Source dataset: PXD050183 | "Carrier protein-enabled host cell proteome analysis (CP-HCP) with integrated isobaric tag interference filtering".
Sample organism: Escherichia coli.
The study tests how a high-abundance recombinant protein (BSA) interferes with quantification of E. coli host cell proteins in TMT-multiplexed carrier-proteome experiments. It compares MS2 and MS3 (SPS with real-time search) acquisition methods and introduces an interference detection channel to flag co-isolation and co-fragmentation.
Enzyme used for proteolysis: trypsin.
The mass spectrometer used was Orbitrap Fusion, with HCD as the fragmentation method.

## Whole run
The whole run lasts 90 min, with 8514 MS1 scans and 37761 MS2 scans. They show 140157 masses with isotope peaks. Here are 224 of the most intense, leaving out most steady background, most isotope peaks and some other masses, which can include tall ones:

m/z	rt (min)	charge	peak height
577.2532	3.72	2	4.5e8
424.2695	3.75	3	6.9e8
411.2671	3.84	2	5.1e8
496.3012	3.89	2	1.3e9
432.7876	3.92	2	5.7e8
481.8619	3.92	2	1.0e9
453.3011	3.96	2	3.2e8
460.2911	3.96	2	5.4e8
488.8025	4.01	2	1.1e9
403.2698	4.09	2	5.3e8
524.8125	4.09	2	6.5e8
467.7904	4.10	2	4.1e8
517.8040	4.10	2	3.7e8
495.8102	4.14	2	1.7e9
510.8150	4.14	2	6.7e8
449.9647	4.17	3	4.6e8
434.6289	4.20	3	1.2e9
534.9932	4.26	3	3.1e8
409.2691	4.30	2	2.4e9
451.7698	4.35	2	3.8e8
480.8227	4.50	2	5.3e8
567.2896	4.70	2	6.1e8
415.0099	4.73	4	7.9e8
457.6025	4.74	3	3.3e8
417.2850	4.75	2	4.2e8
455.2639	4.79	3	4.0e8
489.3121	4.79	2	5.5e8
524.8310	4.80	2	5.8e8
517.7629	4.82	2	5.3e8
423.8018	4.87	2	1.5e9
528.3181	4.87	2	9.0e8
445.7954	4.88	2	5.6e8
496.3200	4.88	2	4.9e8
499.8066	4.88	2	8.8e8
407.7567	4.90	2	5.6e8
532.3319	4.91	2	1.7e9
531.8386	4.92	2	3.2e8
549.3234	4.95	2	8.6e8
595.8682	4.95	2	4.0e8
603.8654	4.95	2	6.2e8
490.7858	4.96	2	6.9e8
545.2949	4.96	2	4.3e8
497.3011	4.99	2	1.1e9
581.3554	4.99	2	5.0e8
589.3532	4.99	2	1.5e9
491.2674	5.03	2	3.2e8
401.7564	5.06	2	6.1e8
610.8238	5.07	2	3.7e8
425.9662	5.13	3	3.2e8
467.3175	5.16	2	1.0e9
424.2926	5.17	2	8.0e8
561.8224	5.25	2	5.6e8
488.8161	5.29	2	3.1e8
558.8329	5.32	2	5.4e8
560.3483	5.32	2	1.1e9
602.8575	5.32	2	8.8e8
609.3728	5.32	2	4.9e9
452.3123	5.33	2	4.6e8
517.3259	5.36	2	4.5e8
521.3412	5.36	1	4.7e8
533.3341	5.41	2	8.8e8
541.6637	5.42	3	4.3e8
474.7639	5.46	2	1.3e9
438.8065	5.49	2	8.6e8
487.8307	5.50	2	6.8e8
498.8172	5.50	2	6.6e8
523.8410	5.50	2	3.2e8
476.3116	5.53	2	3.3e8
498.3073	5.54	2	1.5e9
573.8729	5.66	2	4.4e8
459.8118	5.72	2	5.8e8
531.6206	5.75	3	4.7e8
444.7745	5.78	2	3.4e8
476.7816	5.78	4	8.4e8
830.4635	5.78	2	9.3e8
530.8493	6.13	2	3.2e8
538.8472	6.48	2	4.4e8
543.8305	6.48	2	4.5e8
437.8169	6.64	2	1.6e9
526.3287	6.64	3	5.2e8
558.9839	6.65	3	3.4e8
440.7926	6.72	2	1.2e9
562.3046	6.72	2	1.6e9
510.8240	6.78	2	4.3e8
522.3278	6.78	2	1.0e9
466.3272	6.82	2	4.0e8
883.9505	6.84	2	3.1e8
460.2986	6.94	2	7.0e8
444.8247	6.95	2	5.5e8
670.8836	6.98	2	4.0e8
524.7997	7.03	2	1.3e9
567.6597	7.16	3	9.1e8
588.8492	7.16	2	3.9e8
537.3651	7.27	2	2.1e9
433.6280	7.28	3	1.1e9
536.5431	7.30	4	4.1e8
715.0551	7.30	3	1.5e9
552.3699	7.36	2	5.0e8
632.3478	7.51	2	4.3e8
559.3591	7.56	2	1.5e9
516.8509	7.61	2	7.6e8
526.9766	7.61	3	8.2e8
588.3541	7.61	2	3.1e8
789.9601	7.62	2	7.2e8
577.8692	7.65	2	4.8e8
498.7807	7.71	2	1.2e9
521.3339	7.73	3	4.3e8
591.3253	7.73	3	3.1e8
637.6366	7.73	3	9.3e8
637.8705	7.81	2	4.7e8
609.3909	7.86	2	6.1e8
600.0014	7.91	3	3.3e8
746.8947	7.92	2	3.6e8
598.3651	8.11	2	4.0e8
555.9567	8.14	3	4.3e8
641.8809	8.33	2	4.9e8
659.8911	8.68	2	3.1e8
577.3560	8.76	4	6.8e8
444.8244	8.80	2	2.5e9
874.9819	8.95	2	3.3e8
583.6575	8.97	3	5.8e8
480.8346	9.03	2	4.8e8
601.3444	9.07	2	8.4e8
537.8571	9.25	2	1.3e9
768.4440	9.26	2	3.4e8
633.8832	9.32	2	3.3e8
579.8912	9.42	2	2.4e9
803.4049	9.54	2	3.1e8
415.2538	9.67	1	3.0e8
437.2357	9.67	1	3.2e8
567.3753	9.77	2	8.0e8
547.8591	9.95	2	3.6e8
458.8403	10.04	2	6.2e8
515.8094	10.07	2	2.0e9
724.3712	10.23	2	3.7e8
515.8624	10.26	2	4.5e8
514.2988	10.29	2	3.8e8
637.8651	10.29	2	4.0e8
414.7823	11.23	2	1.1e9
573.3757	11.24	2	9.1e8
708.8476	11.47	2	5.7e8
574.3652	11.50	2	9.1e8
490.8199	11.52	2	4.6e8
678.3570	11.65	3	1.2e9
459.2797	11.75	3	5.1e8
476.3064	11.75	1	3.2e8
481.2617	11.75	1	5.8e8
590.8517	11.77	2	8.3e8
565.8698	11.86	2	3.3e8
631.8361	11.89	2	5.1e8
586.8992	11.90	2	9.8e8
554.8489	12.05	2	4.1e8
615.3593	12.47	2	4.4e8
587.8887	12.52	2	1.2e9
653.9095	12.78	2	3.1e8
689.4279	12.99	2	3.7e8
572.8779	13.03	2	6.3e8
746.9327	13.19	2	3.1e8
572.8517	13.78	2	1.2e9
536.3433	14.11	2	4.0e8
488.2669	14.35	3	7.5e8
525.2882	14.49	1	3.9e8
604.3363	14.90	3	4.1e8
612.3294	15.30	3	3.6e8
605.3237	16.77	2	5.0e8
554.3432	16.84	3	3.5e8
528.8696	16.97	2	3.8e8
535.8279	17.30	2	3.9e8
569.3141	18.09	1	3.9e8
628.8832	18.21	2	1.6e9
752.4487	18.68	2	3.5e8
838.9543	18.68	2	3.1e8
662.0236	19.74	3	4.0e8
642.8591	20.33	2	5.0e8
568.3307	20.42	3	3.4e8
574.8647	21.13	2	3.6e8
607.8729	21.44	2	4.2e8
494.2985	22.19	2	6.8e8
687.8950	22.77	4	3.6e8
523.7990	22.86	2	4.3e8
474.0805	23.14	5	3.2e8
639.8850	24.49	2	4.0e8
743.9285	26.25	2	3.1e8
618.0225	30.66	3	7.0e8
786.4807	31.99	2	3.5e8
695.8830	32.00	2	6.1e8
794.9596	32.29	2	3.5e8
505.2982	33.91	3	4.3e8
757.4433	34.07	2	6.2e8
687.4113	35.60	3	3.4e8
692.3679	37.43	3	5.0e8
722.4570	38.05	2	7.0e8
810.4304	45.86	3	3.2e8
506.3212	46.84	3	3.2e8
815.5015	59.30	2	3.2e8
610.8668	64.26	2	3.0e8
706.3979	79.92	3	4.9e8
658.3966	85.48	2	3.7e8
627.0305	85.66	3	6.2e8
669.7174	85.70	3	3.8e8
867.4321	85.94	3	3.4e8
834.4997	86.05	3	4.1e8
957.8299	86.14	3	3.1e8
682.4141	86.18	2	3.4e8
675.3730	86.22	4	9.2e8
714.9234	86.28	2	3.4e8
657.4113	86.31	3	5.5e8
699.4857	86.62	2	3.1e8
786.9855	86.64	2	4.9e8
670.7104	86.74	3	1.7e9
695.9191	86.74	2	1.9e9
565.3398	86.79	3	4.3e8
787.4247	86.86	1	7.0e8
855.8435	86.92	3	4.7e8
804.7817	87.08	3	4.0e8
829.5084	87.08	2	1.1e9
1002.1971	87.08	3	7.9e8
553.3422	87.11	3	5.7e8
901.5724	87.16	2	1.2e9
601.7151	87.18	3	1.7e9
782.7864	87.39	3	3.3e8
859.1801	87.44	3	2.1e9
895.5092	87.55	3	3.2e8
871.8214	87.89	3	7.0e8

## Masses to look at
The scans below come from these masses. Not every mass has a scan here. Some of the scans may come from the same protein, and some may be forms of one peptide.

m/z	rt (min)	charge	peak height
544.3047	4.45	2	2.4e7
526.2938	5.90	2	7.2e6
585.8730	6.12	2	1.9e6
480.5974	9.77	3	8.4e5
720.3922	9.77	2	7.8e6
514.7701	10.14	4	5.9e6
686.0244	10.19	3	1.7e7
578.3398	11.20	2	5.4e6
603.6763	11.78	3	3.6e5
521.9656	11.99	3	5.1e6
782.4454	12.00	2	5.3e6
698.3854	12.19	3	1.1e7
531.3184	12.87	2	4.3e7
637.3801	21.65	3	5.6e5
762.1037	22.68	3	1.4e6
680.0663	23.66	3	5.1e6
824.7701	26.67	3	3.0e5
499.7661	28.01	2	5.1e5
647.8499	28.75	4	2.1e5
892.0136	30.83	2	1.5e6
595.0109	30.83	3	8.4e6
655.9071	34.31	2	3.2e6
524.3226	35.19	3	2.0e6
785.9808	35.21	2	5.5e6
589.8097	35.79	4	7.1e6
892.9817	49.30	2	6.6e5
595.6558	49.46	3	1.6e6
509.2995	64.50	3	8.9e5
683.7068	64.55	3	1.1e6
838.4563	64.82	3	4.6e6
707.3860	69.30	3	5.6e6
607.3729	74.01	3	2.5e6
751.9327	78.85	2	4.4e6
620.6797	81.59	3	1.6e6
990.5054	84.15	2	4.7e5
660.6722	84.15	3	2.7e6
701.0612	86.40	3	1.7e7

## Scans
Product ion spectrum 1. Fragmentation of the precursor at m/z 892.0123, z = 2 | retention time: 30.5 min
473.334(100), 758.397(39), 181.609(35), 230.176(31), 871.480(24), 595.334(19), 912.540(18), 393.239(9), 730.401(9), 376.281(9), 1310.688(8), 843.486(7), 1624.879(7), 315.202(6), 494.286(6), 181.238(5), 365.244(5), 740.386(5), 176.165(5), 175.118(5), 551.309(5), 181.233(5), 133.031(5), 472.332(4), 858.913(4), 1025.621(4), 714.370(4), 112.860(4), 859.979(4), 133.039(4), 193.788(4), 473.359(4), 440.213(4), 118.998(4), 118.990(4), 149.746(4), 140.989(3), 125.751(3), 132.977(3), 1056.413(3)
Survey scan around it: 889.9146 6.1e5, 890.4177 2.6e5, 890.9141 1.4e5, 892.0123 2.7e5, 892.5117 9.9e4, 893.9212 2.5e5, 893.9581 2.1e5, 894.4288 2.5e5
Matched peaks: 376.281 y1 +K(tmt), 473.334 y2 +P, 912.540 y6, 1025.621 y7 +I, 393.239 b1 +(tmt)-Y, 494.286 b2 +T, 595.334 b3 +T, 758.397 b4 +Y, 871.480 b5 +I, 1310.688 b9, 740.386 b4-H2O, 365.244 a1, 730.401 a4, 843.486 a5
Peptide: (tmt)-YTTYIPVQDPK(tmt)
Estimated probability: 99%

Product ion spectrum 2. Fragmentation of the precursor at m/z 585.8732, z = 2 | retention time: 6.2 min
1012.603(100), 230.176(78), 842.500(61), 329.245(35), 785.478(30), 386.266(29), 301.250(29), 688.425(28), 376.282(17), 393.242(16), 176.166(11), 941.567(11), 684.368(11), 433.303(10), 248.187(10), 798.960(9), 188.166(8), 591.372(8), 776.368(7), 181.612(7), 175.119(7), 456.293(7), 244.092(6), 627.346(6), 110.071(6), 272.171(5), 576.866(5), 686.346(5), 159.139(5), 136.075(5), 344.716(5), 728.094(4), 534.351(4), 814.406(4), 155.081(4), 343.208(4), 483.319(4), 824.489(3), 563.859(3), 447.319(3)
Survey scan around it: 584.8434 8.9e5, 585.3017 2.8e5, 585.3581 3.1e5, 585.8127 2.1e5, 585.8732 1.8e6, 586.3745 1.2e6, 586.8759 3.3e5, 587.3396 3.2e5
Matched peaks: 376.282 y1 +K(tmt), 433.303 y2 +G, 534.351 y3 +T, 591.372 y4 +G, 688.425 y5 +P, 344.716 y5++, 785.478 y6 +P, 393.242 y6++, 842.500 y7 +G, 329.245 b1 +(tmt)-V, 386.266 b2 +G, 483.319 b3 +P, 824.489 y7-H2O, 301.250 a1, 576.866 p-H2O++
Peptide: (tmt)-VGPPGTGK(tmt)
Estimated probability: 99%

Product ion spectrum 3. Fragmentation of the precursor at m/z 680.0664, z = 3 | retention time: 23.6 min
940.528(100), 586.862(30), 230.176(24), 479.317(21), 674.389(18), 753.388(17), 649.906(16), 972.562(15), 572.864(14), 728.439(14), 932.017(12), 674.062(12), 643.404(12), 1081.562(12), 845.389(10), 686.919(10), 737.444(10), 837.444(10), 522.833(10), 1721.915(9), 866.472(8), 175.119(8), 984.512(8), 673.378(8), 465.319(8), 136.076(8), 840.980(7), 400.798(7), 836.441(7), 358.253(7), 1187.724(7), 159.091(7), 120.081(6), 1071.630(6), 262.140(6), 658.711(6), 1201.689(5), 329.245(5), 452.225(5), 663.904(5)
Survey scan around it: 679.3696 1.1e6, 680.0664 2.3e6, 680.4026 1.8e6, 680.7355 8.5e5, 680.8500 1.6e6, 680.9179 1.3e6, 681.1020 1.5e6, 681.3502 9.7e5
Matched peaks: 175.119 y1 +R, 452.225 y4 +YGG, 753.388 y7 +STL, 866.472 y8 +I, 1081.562 y10 +SQ, 840.980 y13++ +K(tmt)LE, 358.253 b2++ +(tmt)-QK(tmt), 479.317 b4++ +LE, 522.833 b5++ +S, 586.862 b6++ +Q, 643.404 b7++ +I, 686.919 b8++ +S, 737.444 b9++ +T, 728.439 b9-H2O++, 674.062 p-H2O+++, 674.389 p-NH3+++, 136.076 imm Y
Peptide: (tmt)-QK(tmt)LESQISTLYGGR
Estimated probability: 99%

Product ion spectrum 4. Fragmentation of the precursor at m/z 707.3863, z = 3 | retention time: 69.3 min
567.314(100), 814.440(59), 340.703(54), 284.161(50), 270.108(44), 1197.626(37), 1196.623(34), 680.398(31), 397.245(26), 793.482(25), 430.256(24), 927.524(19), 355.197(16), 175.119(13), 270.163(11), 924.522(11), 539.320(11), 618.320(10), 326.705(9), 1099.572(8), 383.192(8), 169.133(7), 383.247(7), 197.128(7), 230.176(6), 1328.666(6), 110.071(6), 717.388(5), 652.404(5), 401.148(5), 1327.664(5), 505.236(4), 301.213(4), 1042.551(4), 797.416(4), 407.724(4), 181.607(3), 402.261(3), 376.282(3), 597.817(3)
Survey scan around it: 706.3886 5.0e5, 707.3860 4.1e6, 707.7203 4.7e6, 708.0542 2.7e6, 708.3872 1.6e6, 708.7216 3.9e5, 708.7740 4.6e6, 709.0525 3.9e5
Matched peaks: 175.119 y1 +R, 505.236 y4 +QSD, 618.320 y5 +I, 717.388 y6 +V, 814.440 y7 +P, 407.724 y7++, 927.524 y8 +I, 1042.551 y9 +D, 1099.572 y10 +G, 1196.623 y11 +P, 1327.664 y12 +M, 430.256 b2 +(tmt)-AE, 567.314 b3 +H, 284.161 b3++, 680.398 b4 +I, 340.703 b4++, 793.482 b5 +L, 397.245 b5++, 924.522 b6 +M, 797.416 y7-NH3, 402.261 a2, 539.320 a3, 169.133 PV-CO internal, 197.128 PV internal, 270.108 PGD internal, 383.192 PGDI internal, 401.148 MPGD internal, 110.071 imm H, 1197.626 y11 13C, 1328.666 y12 13C
Peptide: (tmt)-AEHILMPGDIPVIQSDR
Estimated probability: 99%

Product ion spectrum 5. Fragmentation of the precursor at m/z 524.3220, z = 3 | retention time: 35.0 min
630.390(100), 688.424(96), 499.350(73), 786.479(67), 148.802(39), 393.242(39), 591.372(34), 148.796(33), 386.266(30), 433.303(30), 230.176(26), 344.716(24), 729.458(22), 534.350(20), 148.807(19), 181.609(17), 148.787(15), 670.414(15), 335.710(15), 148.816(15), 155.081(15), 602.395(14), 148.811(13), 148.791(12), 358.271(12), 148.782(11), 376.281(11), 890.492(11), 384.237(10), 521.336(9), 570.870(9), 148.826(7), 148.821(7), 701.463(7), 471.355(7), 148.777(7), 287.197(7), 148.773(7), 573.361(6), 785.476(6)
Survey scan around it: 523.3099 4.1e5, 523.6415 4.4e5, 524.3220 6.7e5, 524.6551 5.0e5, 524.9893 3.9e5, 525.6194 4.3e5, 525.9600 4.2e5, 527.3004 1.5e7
Against scan 2, the neutral mass is about 400.21 Da heavier. Recurring here: scan 2's y1, y2, y3, y4, y5, y5++, y6 and y6++. Shifted by that mass: that scan's b1 to 729.458 (b5 here), b2 to 786.479 (b6 here).
Matched peaks: 376.281 y1 +K(tmt), 433.303 y2 +G, 534.350 y3 +T, 591.372 y4 +G, 688.424 y5 +P, 344.716 y5++, 785.476 y6 +P, 393.242 y6++, 287.197 b1 +(tmt)-G, 386.266 b2 +V, 499.350 b3 +L, 630.390 b4 +M, 729.458 b5 +V, 786.479 b6 +G, 573.361 y4-H2O, 670.414 y5-H2O, 335.710 y5-H2O++, 384.237 y6-H2O++, 358.271 a2, 471.355 a3, 602.395 a4, 701.463 a5, 155.081 GP internal
Peptide: (tmt)-GVLMVGPPGTGK(tmt)
Estimated probability: 99%

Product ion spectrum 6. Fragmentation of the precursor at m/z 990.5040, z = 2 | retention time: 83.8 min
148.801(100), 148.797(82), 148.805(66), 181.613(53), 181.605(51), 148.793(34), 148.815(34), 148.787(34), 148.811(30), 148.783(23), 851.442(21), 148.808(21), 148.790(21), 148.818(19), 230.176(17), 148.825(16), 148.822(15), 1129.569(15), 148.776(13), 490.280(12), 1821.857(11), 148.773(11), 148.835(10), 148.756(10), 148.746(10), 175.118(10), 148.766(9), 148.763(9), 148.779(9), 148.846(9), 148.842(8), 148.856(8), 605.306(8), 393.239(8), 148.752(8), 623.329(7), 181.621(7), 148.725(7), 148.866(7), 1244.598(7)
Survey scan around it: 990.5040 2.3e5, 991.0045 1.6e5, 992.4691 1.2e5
Matched peaks: 175.118 y1 +R, 490.280 y4 +LMA, 605.306 y5 +D, 1129.569 y10, 1244.598 y11 +D, 393.239 b1 +(tmt)-Y, 623.329 b3 +ET, 851.442 b5 +ID
Peptide: (tmt)-YETIDAPQIDDLMAR
Estimated probability: 90%

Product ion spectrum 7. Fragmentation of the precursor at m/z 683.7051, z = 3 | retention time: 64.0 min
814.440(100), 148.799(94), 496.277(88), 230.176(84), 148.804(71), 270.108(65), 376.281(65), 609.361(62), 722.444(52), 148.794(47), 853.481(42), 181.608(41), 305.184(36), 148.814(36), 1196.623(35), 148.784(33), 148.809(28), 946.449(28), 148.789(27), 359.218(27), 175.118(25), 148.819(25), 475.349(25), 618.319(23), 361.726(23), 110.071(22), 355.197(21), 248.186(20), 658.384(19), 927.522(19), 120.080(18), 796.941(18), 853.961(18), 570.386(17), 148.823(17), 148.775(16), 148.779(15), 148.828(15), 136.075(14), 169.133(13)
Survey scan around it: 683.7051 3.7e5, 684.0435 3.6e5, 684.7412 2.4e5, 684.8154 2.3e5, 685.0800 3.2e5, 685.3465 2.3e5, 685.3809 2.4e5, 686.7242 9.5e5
Compared with scan 4, this peptide measures about 71.04 Da lighter. Recurring here: scan 4's y1, y5, y7, y8 and y11. Shifted by that mass, divided by the ion's charge: scan 4's b2 to 359.218 (b1 here), b3 to 496.277 (b2 here), b4 to 609.361 (b3 here), b4++ to 305.184 (b3++ here), b5 to 722.444 (b4 here).
Matched peaks: 175.118 y1 +R, 618.319 y5, 814.440 y7 +PV, 927.522 y8 +I, 1196.623 y11 +PGD, 359.218 b1 +(tmt)-E, 496.277 b2 +H, 609.361 b3 +I, 305.184 b3++, 722.444 b4 +L, 361.726 b4++, 853.481 b5 +M, 270.108 PGD internal, 110.071 imm H
Peptide: (tmt)-EHILMPGDIPVIQSDR
Estimated probability: 99%

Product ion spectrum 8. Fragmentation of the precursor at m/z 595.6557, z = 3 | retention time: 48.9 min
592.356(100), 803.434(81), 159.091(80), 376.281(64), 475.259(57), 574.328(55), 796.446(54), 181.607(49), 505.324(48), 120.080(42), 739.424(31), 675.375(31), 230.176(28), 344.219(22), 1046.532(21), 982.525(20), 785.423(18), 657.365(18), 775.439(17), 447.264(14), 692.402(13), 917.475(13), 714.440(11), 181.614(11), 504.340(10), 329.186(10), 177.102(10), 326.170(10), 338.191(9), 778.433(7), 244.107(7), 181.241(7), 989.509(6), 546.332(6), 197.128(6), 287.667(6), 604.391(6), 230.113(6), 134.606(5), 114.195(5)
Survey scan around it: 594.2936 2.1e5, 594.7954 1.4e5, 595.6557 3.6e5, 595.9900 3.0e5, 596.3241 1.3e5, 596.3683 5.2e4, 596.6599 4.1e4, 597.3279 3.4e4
Matched peaks: 376.281 y1 +K(tmt), 505.324 y2 +E, 592.356 y3 +S, 739.424 y4 +F, 796.446 y5 +G, 982.525 y6 +W, 344.219 b1 +(tmt)-N, 475.259 b2 +M, 574.328 b3 +V, 675.375 b4 +T, 803.434 b5 +Q, 989.509 b6 +W, 1046.532 b7 +G, 778.433 y5-H2O, 657.365 b4-H2O, 785.423 b5-H2O, 447.264 a2, 546.332 a3, 775.439 a5, 230.113 TQ internal, 329.186 VTQ internal, 120.080 imm F, 159.091 imm W
Peptide: (tmt)-NMVTQWGFSEK(tmt)
Estimated probability: 99%

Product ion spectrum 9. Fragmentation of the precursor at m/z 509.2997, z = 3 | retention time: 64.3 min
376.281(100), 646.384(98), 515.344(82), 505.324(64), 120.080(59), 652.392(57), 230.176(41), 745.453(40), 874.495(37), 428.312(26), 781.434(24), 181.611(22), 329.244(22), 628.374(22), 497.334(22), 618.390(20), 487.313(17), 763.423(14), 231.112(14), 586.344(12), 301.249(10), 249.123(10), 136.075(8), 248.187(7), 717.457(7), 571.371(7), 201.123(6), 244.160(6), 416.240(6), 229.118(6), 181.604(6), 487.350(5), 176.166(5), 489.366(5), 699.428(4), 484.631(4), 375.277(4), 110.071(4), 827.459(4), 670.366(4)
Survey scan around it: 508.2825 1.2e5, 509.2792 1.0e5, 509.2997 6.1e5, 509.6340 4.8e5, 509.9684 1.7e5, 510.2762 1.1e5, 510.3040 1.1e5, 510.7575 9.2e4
Matched peaks: 376.281 y1 +K(tmt), 505.324 y2 +E, 652.392 y3 +F, 781.434 y4 +E, 329.244 b1 +(tmt)-V, 428.312 b2 +V, 515.344 b3 +S, 646.384 b4 +M, 745.453 b5 +V, 874.495 b6 +E, 487.313 y2-H2O, 244.160 y2-H2O++, 763.423 y4-H2O, 497.334 b3-H2O, 628.374 b4-H2O, 301.249 a1, 487.350 a3, 618.390 a4, 717.457 a5, 120.080 imm F
Peptide: (tmt)-VVSMVEFEK(tmt)
Estimated probability: 99%

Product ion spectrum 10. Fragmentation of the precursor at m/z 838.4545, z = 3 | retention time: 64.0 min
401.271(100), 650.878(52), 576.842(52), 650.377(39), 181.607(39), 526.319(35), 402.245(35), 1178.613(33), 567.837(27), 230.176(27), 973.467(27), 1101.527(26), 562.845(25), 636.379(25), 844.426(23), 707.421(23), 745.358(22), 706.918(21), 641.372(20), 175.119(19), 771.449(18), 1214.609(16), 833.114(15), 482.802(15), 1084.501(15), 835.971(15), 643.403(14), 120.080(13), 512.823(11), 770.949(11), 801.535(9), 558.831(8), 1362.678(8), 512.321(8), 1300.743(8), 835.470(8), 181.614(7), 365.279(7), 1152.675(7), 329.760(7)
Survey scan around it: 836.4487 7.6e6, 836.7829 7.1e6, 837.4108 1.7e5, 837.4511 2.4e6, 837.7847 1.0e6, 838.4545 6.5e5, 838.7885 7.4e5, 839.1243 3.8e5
Matched peaks: 175.119 y1 +R, 402.245 y3 +QV, 745.358 y6 +NND, 844.426 y7 +V, 973.467 y8 +E, 1101.527 y9 +Q, 1214.609 y10 +L, 801.535 b3 +(tmt)-K(tmt)VD, 401.271 b3++, 482.802 b4++ +Y, 526.319 b5++ +S, 1152.675 b6 +T, 576.842 b6++, 650.377 b7++ +F, 706.918 b8++ +L, 770.949 b9++ +Q, 835.470 b10++ +E, 1084.501 y9-NH3, 567.837 b6-H2O++, 641.372 b7-H2O++, 120.080 imm F, 650.878 b7++ 13C, 707.421 b8++ 13C, 771.449 b9++ 13C, 835.971 b10++ 13C
Peptide: (tmt)-K(tmt)VDYSTFLQEVNNDQVR
Estimated probability: 99%

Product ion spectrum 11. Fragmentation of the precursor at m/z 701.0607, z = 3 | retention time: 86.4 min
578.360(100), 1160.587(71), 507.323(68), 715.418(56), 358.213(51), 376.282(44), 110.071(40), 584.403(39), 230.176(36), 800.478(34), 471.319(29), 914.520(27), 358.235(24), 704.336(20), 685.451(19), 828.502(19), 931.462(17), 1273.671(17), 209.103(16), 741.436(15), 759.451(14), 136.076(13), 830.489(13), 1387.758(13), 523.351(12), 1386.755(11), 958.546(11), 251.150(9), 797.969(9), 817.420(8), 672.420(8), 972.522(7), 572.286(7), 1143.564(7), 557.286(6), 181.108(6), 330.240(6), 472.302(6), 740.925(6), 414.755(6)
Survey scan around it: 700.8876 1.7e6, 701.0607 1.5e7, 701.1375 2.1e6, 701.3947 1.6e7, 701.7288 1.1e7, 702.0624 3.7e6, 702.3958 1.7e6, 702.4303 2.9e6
Matched peaks: 376.282 y1 +K(tmt), 507.323 y2 +M, 578.360 y3 +A, 715.418 y4 +H, 358.213 y4++, 828.502 y5 +L, 414.755 y5++, 358.235 b1 +(tmt)-Q, 471.319 b2 +L, 584.403 b3 +L, 685.451 b4 +T, 800.478 b5 +D, 914.520 b6 +N, 1160.587 b8 +MD, 1273.671 b9 +I, 1386.755 b10 +L, 1143.564 b8-NH3, 330.240 a1, 181.108 HA-CO internal, 209.103 HA internal, 251.150 LH internal, 110.071 imm H, 1387.758 b10 13C
Peptide: (tmt)-QLLTDNMDILHAMK(tmt)
Estimated probability: 99%

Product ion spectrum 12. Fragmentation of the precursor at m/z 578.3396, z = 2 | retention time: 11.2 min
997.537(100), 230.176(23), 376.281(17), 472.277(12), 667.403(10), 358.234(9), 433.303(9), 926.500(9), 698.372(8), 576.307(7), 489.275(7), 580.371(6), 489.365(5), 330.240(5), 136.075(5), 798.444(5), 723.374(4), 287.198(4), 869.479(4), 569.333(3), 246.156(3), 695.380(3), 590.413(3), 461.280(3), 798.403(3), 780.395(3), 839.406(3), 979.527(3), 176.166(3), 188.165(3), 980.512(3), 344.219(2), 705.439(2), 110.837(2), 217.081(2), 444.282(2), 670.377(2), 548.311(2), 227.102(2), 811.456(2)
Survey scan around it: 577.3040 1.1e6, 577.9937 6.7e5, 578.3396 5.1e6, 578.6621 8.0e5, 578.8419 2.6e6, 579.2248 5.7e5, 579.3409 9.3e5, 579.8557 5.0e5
Matched peaks: 376.281 y1 +K(tmt), 433.303 y2 +G, 580.371 y3 +F, 667.403 y4 +S, 798.444 y5 +M, 869.479 y6 +A, 287.198 b1 +(tmt)-G, 358.234 b2 +A, 489.275 b3 +M, 576.307 b4 +S, 723.374 b5 +F, 780.395 b6 +G, 330.240 a2, 461.280 a3, 548.311 a4, 695.380 a5, 569.333 p-H2O++
Peptide: (tmt)-GAMSFGK(tmt)
Estimated probability: 99%

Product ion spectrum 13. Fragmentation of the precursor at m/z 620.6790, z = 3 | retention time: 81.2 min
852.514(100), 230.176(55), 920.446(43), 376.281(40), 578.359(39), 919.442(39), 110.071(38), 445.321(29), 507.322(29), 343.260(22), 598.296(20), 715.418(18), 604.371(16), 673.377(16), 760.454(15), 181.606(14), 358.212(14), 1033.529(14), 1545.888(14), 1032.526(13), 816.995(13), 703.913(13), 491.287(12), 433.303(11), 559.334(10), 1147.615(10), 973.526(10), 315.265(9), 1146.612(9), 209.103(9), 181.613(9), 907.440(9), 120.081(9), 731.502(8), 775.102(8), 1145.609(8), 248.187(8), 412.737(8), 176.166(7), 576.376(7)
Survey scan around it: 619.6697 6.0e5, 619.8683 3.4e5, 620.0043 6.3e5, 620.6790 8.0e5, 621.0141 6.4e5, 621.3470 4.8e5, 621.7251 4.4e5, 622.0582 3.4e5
Against scan 11, this peptide measures about 241.15 Da lighter. The peaks in common include that scan's y1, y2, y3, y4 and y4++. Shifted by that mass: scan 11's b3 to 343.260 (b1 here), b5 to 559.334 (b3 here), b6 to 673.377 (b4 here), b8 to 919.442 (b6 here), b9 to 1032.526 (b7 here).
Matched peaks: 376.281 y1 +K(tmt), 507.322 y2 +M, 578.359 y3 +A, 715.418 y4 +H, 358.212 y4++, 343.260 b1 +(tmt)-L, 559.334 b3 +TD, 673.377 b4 +N, 919.442 b6 +MD, 1032.526 b7 +I, 1145.609 b8 +L, 315.265 a1, 110.071 imm H, 920.446 b6 13C, 1033.529 b7 13C, 1146.612 b8 13C, 1147.615 b8 13C2
Peptide: (tmt)-LTDNMDILHAMK(tmt)
Estimated probability: 99%

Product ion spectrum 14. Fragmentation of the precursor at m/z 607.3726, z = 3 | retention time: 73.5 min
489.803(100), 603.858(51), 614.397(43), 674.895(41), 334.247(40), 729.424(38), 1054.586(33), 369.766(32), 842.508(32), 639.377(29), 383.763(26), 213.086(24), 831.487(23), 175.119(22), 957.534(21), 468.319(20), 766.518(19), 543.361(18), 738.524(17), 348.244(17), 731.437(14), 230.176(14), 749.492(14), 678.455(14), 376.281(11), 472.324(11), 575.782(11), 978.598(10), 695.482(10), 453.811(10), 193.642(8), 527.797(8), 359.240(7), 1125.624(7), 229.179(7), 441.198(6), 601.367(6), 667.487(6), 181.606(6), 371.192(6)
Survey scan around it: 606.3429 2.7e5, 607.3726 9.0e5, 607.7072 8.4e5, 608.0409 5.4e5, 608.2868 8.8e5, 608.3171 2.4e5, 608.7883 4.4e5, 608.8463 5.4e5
Matched peaks: 175.119 y1 +R, 359.240 y3 +IA, 472.324 y4 +I, 543.361 y5 +A, 614.397 y6 +A, 729.424 y7 +D, 842.508 y8 +I, 957.534 y9 +D, 1054.586 y10 +P, 527.797 y10++, 1125.624 y11 +A, 193.642 b1++ +(tmt)-R, 695.482 b4 +VPL, 348.244 b4++, 766.518 b5 +A, 383.763 b5++, 978.598 b7 +PD, 489.803 b7++, 603.858 b9++ +ID, 639.377 b10++ +A, 674.895 b11++ +A, 731.437 b12++ +I, 468.319 b2-NH3, 678.455 b4-NH3, 749.492 b5-NH3, 667.487 a4, 738.524 a5, 601.367 p-H2O+++, 213.086 PD internal, 371.192 IDAA internal, 441.198 PDID internal
Peptide: (tmt)-RVPLAPDIDAAIIAR
Estimated probability: 99%

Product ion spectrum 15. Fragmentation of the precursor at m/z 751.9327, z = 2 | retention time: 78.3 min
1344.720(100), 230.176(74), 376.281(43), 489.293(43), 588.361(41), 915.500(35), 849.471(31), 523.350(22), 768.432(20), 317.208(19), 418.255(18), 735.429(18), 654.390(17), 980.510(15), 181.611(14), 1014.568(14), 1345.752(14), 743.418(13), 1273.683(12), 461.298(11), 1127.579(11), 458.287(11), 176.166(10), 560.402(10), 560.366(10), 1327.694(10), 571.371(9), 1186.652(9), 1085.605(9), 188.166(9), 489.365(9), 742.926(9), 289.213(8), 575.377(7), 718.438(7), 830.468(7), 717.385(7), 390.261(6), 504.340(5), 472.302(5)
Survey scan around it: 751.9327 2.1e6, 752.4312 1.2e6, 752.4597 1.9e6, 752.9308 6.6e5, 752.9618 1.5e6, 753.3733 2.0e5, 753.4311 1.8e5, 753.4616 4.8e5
Matched peaks: 376.281 y1 +K(tmt), 523.350 y2 +F, 654.390 y3 +M, 768.432 y4 +N, 915.500 y5 +F, 1014.568 y6 +V, 1085.605 y7 +A, 1186.652 y8 +T, 317.208 b1 +(tmt)-S, 418.255 b2 +T, 489.293 b3 +A, 588.361 b4 +V, 735.429 b5 +F, 849.471 b6 +N, 980.510 b7 +M, 1127.579 b8 +F, 289.213 a1, 390.261 a2, 461.298 a3, 560.366 a4, 742.926 p-H2O++, 743.418 p-NH3++
Peptide: (tmt)-STAVFNMFK(tmt)
Estimated probability: 99%

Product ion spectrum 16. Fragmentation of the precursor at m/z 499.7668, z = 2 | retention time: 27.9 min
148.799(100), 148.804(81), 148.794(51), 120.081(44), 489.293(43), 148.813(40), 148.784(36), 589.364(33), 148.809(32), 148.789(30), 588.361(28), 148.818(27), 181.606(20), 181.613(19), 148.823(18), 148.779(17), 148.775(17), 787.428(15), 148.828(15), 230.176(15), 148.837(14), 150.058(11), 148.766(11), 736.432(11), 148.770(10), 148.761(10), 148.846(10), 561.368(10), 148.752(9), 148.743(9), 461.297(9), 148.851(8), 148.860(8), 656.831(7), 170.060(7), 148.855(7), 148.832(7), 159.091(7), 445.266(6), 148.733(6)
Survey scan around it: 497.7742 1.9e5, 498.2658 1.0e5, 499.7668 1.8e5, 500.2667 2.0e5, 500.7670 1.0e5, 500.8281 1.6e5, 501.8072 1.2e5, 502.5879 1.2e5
Matched peaks: 150.058 y1 +M, 489.293 b3 +(tmt)-STA, 588.361 b4 +V, 461.297 a3, 120.081 imm F
Peptide: (tmt)-STAVFNM
Estimated probability: 25%
Competing matches: anything else - 75%

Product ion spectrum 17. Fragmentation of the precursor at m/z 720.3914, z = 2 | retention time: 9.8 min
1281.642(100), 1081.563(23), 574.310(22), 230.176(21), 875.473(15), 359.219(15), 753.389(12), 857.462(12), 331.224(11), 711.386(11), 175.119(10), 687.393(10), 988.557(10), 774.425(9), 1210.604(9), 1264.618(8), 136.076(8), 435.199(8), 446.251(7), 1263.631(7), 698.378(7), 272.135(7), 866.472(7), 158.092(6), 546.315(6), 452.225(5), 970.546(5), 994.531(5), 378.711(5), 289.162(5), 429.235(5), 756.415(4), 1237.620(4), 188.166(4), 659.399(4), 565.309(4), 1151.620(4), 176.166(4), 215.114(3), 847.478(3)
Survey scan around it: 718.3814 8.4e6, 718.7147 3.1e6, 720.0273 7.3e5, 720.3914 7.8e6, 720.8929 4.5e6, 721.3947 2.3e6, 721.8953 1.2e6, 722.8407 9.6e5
Against scan 3, this peptide measures about 598.41 Da lighter. Recurring here: scan 3's y1, y4, y7, y8 and y10.
Matched peaks: 175.119 y1 +R, 289.162 y3 +GG, 452.225 y4 +Y, 565.309 y5 +L, 753.389 y7 +ST, 866.472 y8 +I, 994.531 y9 +Q, 1081.563 y10 +S, 359.219 b1 +(tmt)-E, 446.251 b2 +S, 574.310 b3 +Q, 687.393 b4 +I, 774.425 b5 +S, 875.473 b6 +T, 988.557 b7 +L, 1151.620 b8 +Y, 158.092 y1-NH3, 215.114 y2-NH3, 272.135 y3-NH3, 435.199 y4-NH3, 756.415 b5-H2O, 857.462 b6-H2O, 970.546 b7-H2O, 331.224 a1, 546.315 a3, 659.399 a4, 847.478 a6, 711.386 p-H2O++, 136.076 imm Y
Peptide: (tmt)-ESQISTLYGGR
Estimated probability: 99%

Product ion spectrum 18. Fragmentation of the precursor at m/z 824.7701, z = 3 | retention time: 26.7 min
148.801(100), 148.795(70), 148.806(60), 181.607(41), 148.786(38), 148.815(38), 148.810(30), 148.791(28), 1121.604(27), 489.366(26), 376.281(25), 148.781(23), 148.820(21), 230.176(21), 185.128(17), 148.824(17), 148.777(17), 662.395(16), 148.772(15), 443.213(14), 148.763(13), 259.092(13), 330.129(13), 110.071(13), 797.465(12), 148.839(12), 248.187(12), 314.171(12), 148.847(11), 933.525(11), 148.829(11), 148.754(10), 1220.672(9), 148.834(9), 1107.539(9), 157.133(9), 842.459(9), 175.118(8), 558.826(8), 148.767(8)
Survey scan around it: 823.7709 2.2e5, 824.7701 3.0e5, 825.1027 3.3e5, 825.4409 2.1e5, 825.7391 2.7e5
Matched peaks: 376.281 y1 +K(tmt), 489.366 y2 +I, 933.525 y7, 1121.604 y9 +ST, 1220.672 y10 +V, 185.128 b2 +LA, 314.171 b3 +E, 443.213 b4 +E, 157.133 a2, 110.071 imm H
Peptide: LAEEIIYGPEHVSTGASNDIK(tmt)
Estimated probability: 90%

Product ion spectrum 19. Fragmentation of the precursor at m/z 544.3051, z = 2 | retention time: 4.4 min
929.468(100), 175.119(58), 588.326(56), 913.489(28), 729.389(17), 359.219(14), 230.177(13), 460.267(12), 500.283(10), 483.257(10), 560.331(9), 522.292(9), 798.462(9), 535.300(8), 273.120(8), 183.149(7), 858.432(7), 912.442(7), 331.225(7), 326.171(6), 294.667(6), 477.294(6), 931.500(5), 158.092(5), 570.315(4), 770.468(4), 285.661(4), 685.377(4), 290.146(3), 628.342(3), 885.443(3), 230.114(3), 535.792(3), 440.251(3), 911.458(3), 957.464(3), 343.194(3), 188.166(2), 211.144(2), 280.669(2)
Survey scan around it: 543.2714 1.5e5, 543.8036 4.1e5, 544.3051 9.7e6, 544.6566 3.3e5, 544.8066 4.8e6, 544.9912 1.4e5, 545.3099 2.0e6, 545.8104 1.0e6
Matched peaks: 175.119 y1 +R, 290.146 y2 +D, 500.283 y4 +PI, 628.342 y5 +Q, 729.389 y6 +T, 359.219 b1 +(tmt)-E, 460.267 b2 +T, 588.326 b3 +Q, 685.377 b4 +P, 798.462 b5 +I, 913.489 b6 +D, 158.092 y1-NH3, 273.120 y2-NH3, 483.257 y4-NH3, 570.315 b3-H2O, 331.225 a1, 560.331 a3, 770.468 a5, 535.300 p-H2O++, 535.792 p-NH3++, 183.149 PI-CO internal, 211.144 PI internal, 230.114 TQ internal, 326.171 PID internal, 440.251 TQPI internal
Peptide: (tmt)-ETQPIDR
Estimated probability: 98%

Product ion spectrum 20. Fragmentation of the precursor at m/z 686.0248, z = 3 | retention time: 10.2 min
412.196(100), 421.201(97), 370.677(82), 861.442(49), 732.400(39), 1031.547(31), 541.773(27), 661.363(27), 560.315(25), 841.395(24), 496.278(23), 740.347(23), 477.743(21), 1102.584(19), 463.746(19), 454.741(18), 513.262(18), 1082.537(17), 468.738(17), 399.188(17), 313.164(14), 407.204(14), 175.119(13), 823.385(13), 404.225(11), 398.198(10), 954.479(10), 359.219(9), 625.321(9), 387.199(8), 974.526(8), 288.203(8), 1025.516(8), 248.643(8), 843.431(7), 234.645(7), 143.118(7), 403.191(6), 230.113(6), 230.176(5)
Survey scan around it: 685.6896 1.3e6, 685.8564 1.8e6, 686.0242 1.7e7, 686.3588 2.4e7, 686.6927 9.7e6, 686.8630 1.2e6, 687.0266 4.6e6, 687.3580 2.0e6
Matched peaks: 175.119 y1 +R, 404.225 y3 +TQ, 560.315 y5 +GV, 661.363 y6 +T, 732.400 y7 +A, 861.442 y8 +E, 974.526 y9 +I, 1031.547 y10 +G, 1102.584 y11 +A, 359.219 b1 +(tmt)-E, 496.278 b2 +H, 248.643 b2++, 625.321 b3 +E, 313.164 b3++, 740.347 b4 +D, 370.677 b4++, 841.395 b5 +T, 421.201 b5++, 954.479 b6 +L, 477.743 b6++, 1025.516 b7 +A, 513.262 b7++, 1082.537 b8 +G, 541.773 b8++, 387.199 y3-NH3, 843.431 y8-H2O, 823.385 b5-H2O, 412.196 b5-H2O++, 468.738 b6-H2O++, 230.113 TQ internal
Peptide: (tmt)-EHEDTLAGIEATGVTQR
Estimated probability: 99%

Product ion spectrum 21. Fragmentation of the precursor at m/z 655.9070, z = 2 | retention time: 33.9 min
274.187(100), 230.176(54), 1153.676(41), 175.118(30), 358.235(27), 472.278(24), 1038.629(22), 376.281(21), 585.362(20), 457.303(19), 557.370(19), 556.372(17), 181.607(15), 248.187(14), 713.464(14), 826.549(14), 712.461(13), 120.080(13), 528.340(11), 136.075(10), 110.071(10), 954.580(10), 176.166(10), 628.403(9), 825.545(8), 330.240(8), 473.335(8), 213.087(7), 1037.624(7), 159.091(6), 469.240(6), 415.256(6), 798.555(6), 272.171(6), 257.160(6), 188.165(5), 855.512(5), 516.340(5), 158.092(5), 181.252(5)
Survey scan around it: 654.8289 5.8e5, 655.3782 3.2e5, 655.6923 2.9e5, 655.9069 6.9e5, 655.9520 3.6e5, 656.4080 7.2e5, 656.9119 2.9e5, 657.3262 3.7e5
Matched peaks: 175.118 y1 +R, 274.187 y2 +V, 358.235 b1 +(tmt)-Q, 457.303 b2 +V, 556.372 b3 +V, 712.461 b5 +VG, 825.545 b6 +L, 1037.624 b8 +PD, 158.092 y1-NH3, 257.160 y2-NH3, 469.240 y4-NH3, 330.240 a1
Peptide: (tmt)-QVVVGLPDVR
Estimated probability: 99%

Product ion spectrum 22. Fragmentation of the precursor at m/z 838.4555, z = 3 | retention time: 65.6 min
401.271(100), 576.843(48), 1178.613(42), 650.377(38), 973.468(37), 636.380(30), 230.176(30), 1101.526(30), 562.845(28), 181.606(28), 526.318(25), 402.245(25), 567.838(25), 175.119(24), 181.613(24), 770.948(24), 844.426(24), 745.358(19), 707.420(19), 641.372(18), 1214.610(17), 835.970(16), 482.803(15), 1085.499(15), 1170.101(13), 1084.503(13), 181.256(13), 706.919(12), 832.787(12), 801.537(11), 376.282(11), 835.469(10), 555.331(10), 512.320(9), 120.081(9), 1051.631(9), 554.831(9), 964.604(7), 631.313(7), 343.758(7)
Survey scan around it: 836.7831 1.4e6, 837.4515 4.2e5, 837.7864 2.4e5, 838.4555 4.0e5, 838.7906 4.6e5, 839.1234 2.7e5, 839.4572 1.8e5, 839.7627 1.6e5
Same precursor as scan 10, but 2 min later. Recurring here: scan 10's b10++, y1, y3, y6, y7, y8, y9 and y10.
Matched peaks: 175.119 y1 +R, 402.245 y3 +QV, 631.313 y5 +ND, 745.358 y6 +N, 844.426 y7 +V, 973.468 y8 +E, 1101.526 y9 +Q, 1214.610 y10 +L, 343.758 b2++ +(tmt)-K(tmt)V, 801.537 b3 +D, 401.271 b3++, 964.604 b4 +Y, 482.803 b4++, 1051.631 b5 +S, 526.318 b5++, 576.843 b6++ +T, 650.377 b7++ +F, 706.919 b8++ +L, 770.948 b9++ +Q, 835.469 b10++ +E, 1170.101 b16++, 1084.503 y9-NH3, 567.838 b6-H2O++, 641.372 b7-H2O++, 832.787 p-NH3+++, 120.081 imm F, 707.420 b8++ 13C, 835.970 b10++ 13C, 1085.499 y9-NH3 13C
Peptide: (tmt)-K(tmt)VDYSTFLQEVNNDQVR
Estimated probability: 99%

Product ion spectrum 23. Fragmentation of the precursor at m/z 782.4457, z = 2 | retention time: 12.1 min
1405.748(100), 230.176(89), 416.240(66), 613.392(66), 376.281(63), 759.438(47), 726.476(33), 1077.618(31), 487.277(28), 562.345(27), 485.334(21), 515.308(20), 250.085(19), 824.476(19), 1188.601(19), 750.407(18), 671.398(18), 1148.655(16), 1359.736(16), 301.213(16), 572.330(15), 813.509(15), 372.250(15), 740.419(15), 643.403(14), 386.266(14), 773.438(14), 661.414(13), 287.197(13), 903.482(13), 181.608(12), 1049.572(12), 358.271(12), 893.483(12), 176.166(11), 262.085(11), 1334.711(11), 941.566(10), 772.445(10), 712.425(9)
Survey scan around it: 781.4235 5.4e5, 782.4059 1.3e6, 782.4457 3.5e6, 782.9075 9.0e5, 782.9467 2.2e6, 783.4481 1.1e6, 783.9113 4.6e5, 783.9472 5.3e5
Matched peaks: 376.281 y1 +K(tmt), 562.345 y3 +GE, 661.414 y4 +V, 824.476 y5 +Y, 1077.618 y8 +PGV, 1148.655 y9 +A, 301.213 b1 +(tmt)-A, 416.240 b2 +D, 487.277 b3 +A, 740.419 b6 +PGV, 903.482 b7 +Y, 1188.601 b10 +VGE, 358.271 y1-H2O, 643.403 y4-H2O, 712.425 a6, 773.438 p-H2O++
Peptide: (tmt)-ADAPGVYVGEK(tmt)
Estimated probability: 99%

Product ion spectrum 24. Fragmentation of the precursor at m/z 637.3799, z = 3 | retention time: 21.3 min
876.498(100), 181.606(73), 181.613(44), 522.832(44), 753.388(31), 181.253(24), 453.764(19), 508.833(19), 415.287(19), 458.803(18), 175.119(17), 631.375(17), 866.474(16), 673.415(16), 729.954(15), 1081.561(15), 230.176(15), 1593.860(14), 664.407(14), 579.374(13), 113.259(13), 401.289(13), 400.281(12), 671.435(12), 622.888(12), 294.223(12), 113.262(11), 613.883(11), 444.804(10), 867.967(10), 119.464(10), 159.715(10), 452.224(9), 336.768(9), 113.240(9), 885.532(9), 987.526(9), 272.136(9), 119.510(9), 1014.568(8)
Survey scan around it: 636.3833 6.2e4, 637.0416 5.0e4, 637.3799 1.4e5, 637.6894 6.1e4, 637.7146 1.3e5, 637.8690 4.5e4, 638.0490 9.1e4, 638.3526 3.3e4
Relative to scan 3, the neutral mass is about 128.06 Da lighter. Shared peaks include scan 3's y1, y4, y7, y8 and y10. Moved by the same mass, divided by the ion's charge: scan 3's b2++ to 294.223 (b1++ here), b4++ to 415.287 (b3++ here), b5++ to 458.803 (b4++ here), b6++ to 522.832 (b5++ here), b7++ to 579.374 (b6++ here).
Matched peaks: 175.119 y1 +R, 452.224 y4 +YGG, 753.388 y7 +STL, 866.474 y8 +I, 1081.561 y10 +SQ, 294.223 b1++ +(tmt)-K(tmt), 415.287 b3++ +LE, 458.803 b4++ +S, 522.832 b5++ +Q, 579.374 b6++ +I, 622.888 b7++ +S, 673.415 b8++ +T, 729.954 b9++ +L, 272.136 y3-NH3, 613.883 b7-H2O++, 664.407 b8-H2O++, 631.375 p-H2O+++
Peptide: (tmt)-K(tmt)LESQISTLYGGR
Estimated probability: 99%

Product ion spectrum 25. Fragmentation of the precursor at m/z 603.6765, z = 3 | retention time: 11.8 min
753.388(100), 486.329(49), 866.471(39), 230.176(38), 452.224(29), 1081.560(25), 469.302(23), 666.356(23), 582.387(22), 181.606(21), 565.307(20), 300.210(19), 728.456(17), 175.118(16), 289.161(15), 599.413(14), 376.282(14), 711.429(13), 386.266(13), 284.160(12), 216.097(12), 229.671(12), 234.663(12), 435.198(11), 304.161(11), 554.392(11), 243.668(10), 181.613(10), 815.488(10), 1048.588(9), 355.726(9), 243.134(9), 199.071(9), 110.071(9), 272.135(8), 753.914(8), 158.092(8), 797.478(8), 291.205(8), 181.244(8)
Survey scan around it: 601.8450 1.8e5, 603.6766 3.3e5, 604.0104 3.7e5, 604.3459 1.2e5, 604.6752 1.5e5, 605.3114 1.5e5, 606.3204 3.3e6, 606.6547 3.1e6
Relative to scan 3, this peptide measures about 229.17 Da lighter. The peaks in common include scan 3's y1, y4, y7, y8 and y10. Moved by the same mass, divided by the ion's charge: scan 3's b2++ to 243.668.
Matched peaks: 175.118 y1 +R, 289.161 y3 +GG, 452.224 y4 +Y, 565.307 y5 +L, 666.356 y6 +T, 753.388 y7 +S, 866.471 y8 +I, 1081.560 y10 +SQ, 243.668 b2++ +QK(tmt), 300.210 b3++ +L, 728.456 b4 +E, 815.488 b5 +S, 158.092 y1-NH3, 272.135 y3-NH3, 435.198 y4-NH3, 234.663 b2-H2O++, 291.205 b3-H2O++, 711.429 b4-NH3, 355.726 b4-H2O++, 797.478 b5-H2O, 216.097 SQ internal, 243.134 LE internal
Peptide: QK(tmt)LESQISTLYGGR
Estimated probability: 99%

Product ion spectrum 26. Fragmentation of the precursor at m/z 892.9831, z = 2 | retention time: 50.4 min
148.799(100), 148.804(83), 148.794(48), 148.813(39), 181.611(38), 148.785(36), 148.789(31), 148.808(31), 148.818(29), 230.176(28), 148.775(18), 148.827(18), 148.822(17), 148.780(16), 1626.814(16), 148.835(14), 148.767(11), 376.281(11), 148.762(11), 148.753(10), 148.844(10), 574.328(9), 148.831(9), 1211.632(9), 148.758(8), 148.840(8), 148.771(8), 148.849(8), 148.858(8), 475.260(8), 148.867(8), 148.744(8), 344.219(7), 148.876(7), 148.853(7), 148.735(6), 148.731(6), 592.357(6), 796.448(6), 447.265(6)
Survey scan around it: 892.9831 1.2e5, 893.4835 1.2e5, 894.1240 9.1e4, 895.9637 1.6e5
Same neutral mass as scan 8, in a different charge state, but 2 min later. Shared peaks include that scan's b1, b2, b3, y1, y3 and y5.
Matched peaks: 376.281 y1 +K(tmt), 592.357 y3 +SE, 796.448 y5 +GF, 1211.632 y8 +TQW, 344.219 b1 +(tmt)-N, 475.260 b2 +M, 574.328 b3 +V, 447.265 a2
Peptide: (tmt)-NMVTQWGFSEK(tmt)
Estimated probability: 90%

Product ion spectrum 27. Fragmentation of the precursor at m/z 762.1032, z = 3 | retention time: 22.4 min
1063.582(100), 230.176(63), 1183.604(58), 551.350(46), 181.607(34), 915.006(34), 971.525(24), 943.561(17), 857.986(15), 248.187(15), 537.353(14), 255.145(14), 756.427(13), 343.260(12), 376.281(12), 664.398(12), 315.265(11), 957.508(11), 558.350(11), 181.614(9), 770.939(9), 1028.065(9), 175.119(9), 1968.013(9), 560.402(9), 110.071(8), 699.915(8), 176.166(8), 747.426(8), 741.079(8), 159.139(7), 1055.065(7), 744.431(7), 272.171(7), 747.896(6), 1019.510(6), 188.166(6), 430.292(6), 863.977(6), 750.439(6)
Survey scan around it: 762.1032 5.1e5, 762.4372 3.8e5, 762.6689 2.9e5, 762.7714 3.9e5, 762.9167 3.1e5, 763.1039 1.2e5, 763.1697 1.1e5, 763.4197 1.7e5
Matched peaks: 175.119 y1 +R, 272.171 y2 +P, 957.508 y9, 1183.604 y11 +PE, 770.939 y12++ +K(tmt), 863.977 y13++ +W, 971.525 y15++ +SQ, 343.260 b1 +(tmt)-I, 430.292 b2 +S, 558.350 b3 +Q, 744.431 b4 +W, 551.350 b5++ +K(tmt), 664.398 b7++ +PE, 699.915 b8++ +A, 750.439 b9++ +T, 857.986 b11++ +TN, 915.006 b12++ +N, 255.145 y2-NH3, 315.265 a1, 756.427 p-NH3+++
Peptide: (tmt)-ISQWK(tmt)PEATTNNIAPR
Estimated probability: 99%

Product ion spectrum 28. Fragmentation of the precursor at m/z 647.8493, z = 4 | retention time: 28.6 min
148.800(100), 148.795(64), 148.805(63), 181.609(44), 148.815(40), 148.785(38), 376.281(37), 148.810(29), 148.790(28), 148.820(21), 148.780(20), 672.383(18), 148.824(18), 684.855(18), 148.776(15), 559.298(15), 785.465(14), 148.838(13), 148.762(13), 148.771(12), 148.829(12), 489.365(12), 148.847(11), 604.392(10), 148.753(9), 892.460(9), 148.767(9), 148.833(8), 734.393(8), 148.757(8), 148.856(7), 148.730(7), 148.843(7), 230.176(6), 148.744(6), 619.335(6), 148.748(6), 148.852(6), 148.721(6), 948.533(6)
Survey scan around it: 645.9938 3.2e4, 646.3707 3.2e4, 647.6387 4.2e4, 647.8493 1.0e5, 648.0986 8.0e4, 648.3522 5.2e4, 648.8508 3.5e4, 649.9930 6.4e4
Relative to scan 18, this peptide measures about 116.08 Da heavier. Recurring here: that scan's y1 and y2. Moved by the same mass: that scan's b4 to 559.298 (b3 here).
Matched peaks: 376.281 y1 +K(tmt), 489.365 y2 +I, 604.392 y3 +D, 559.298 b3 +(tmt)-AEE, 672.383 b4 +I, 785.465 b5 +I, 948.533 b6 +Y, 684.855 b10++, 734.393 b11++ +V, 892.460 b15++
Peptide: (tmt)-AEEIIYGPEHVSTGASNDIK(tmt)
Estimated probability: 99%

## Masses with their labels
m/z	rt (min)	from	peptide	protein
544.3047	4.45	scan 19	(tmt)-ETQPIDR	yciN
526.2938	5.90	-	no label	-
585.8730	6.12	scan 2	(tmt)-VGPPGTGK(tmt)	ftsH
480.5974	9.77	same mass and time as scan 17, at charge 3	(tmt)-ESQISTLYGGR	ftsH
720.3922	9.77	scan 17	(tmt)-ESQISTLYGGR	ftsH
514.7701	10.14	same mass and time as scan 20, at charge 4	(tmt)-EHEDTLAGIEATGVTQR	yciN
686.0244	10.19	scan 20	(tmt)-EHEDTLAGIEATGVTQR	yciN
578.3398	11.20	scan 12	(tmt)-GAMSFGK(tmt)	ftsH
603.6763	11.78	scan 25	QK(tmt)LESQISTLYGGR	ftsH
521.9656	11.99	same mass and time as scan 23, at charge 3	(tmt)-ADAPGVYVGEK(tmt)	lipB
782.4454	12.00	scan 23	(tmt)-ADAPGVYVGEK(tmt)	lipB
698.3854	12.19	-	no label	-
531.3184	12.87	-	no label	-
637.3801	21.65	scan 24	(tmt)-K(tmt)LESQISTLYGGR	ftsH
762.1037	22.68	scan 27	(tmt)-ISQWK(tmt)PEATTNNIAPR	lipB
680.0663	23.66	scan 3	(tmt)-QK(tmt)LESQISTLYGGR	ftsH
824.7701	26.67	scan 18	LAEEIIYGPEHVSTGASNDIK(tmt)	ftsH
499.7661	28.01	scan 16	(tmt)-STAVFNM (only a guess)	yciN, if the peptide is right
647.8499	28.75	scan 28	(tmt)-AEEIIYGPEHVSTGASNDIK(tmt)	ftsH
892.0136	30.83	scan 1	(tmt)-YTTYIPVQDPK(tmt)	ftsH
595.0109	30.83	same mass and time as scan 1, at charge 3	(tmt)-YTTYIPVQDPK(tmt)	ftsH
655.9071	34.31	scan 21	(tmt)-QVVVGLPDVR	ftsH
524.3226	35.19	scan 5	(tmt)-GVLMVGPPGTGK(tmt)	ftsH
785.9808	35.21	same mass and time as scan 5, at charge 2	(tmt)-GVLMVGPPGTGK(tmt)	ftsH
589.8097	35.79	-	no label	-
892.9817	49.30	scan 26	(tmt)-NMVTQWGFSEK(tmt)	ftsH
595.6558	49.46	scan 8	(tmt)-NMVTQWGFSEK(tmt)	ftsH
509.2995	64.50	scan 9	(tmt)-VVSMVEFEK(tmt)	ftsH
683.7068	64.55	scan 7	(tmt)-EHILMPGDIPVIQSDR	lipB
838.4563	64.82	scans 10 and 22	(tmt)-K(tmt)VDYSTFLQEVNNDQVR	ftsH
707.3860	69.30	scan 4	(tmt)-AEHILMPGDIPVIQSDR	lipB
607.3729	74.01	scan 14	(tmt)-RVPLAPDIDAAIIAR	ftsH
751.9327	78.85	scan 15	(tmt)-STAVFNMFK(tmt)	yciN
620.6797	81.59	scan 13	(tmt)-LTDNMDILHAMK(tmt)	ftsH
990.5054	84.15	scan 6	(tmt)-YETIDAPQIDDLMAR	ftsH
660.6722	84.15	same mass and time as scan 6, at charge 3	(tmt)-YETIDAPQIDDLMAR	ftsH
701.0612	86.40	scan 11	(tmt)-QLLTDNMDILHAMK(tmt)	ftsH

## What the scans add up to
- Scans 1, 2, 3, 5, 6, 8, 9, 10, 11, 12, 13, 14, 17, 18, 21, 22, 24, 25, 26 and 28: 17 peptides of ATP-dependent zinc metalloprotease FtsH (ftsH, Q8X9L0). These scans cover residues 31-47, 66-76, 130-136, 187-198, 316-325, 337-351, 379-387, 460-494, 502-512, 562-575 and 581-595 of its 644 residues.
- Scans 4, 7, 23 and 27: 4 peptides of Octanoyltransferase (lipB, P60721). These scans cover residues 55-71, 124-134 and 179-194 of its 213 residues.
- Scans 15, 19 and 20: 3 peptides of Protein YciN (yciN, P0AB63). These scans cover residues 4-10, 23-39 and 61-69 of its 83 residues. Scan 16 may belong here too.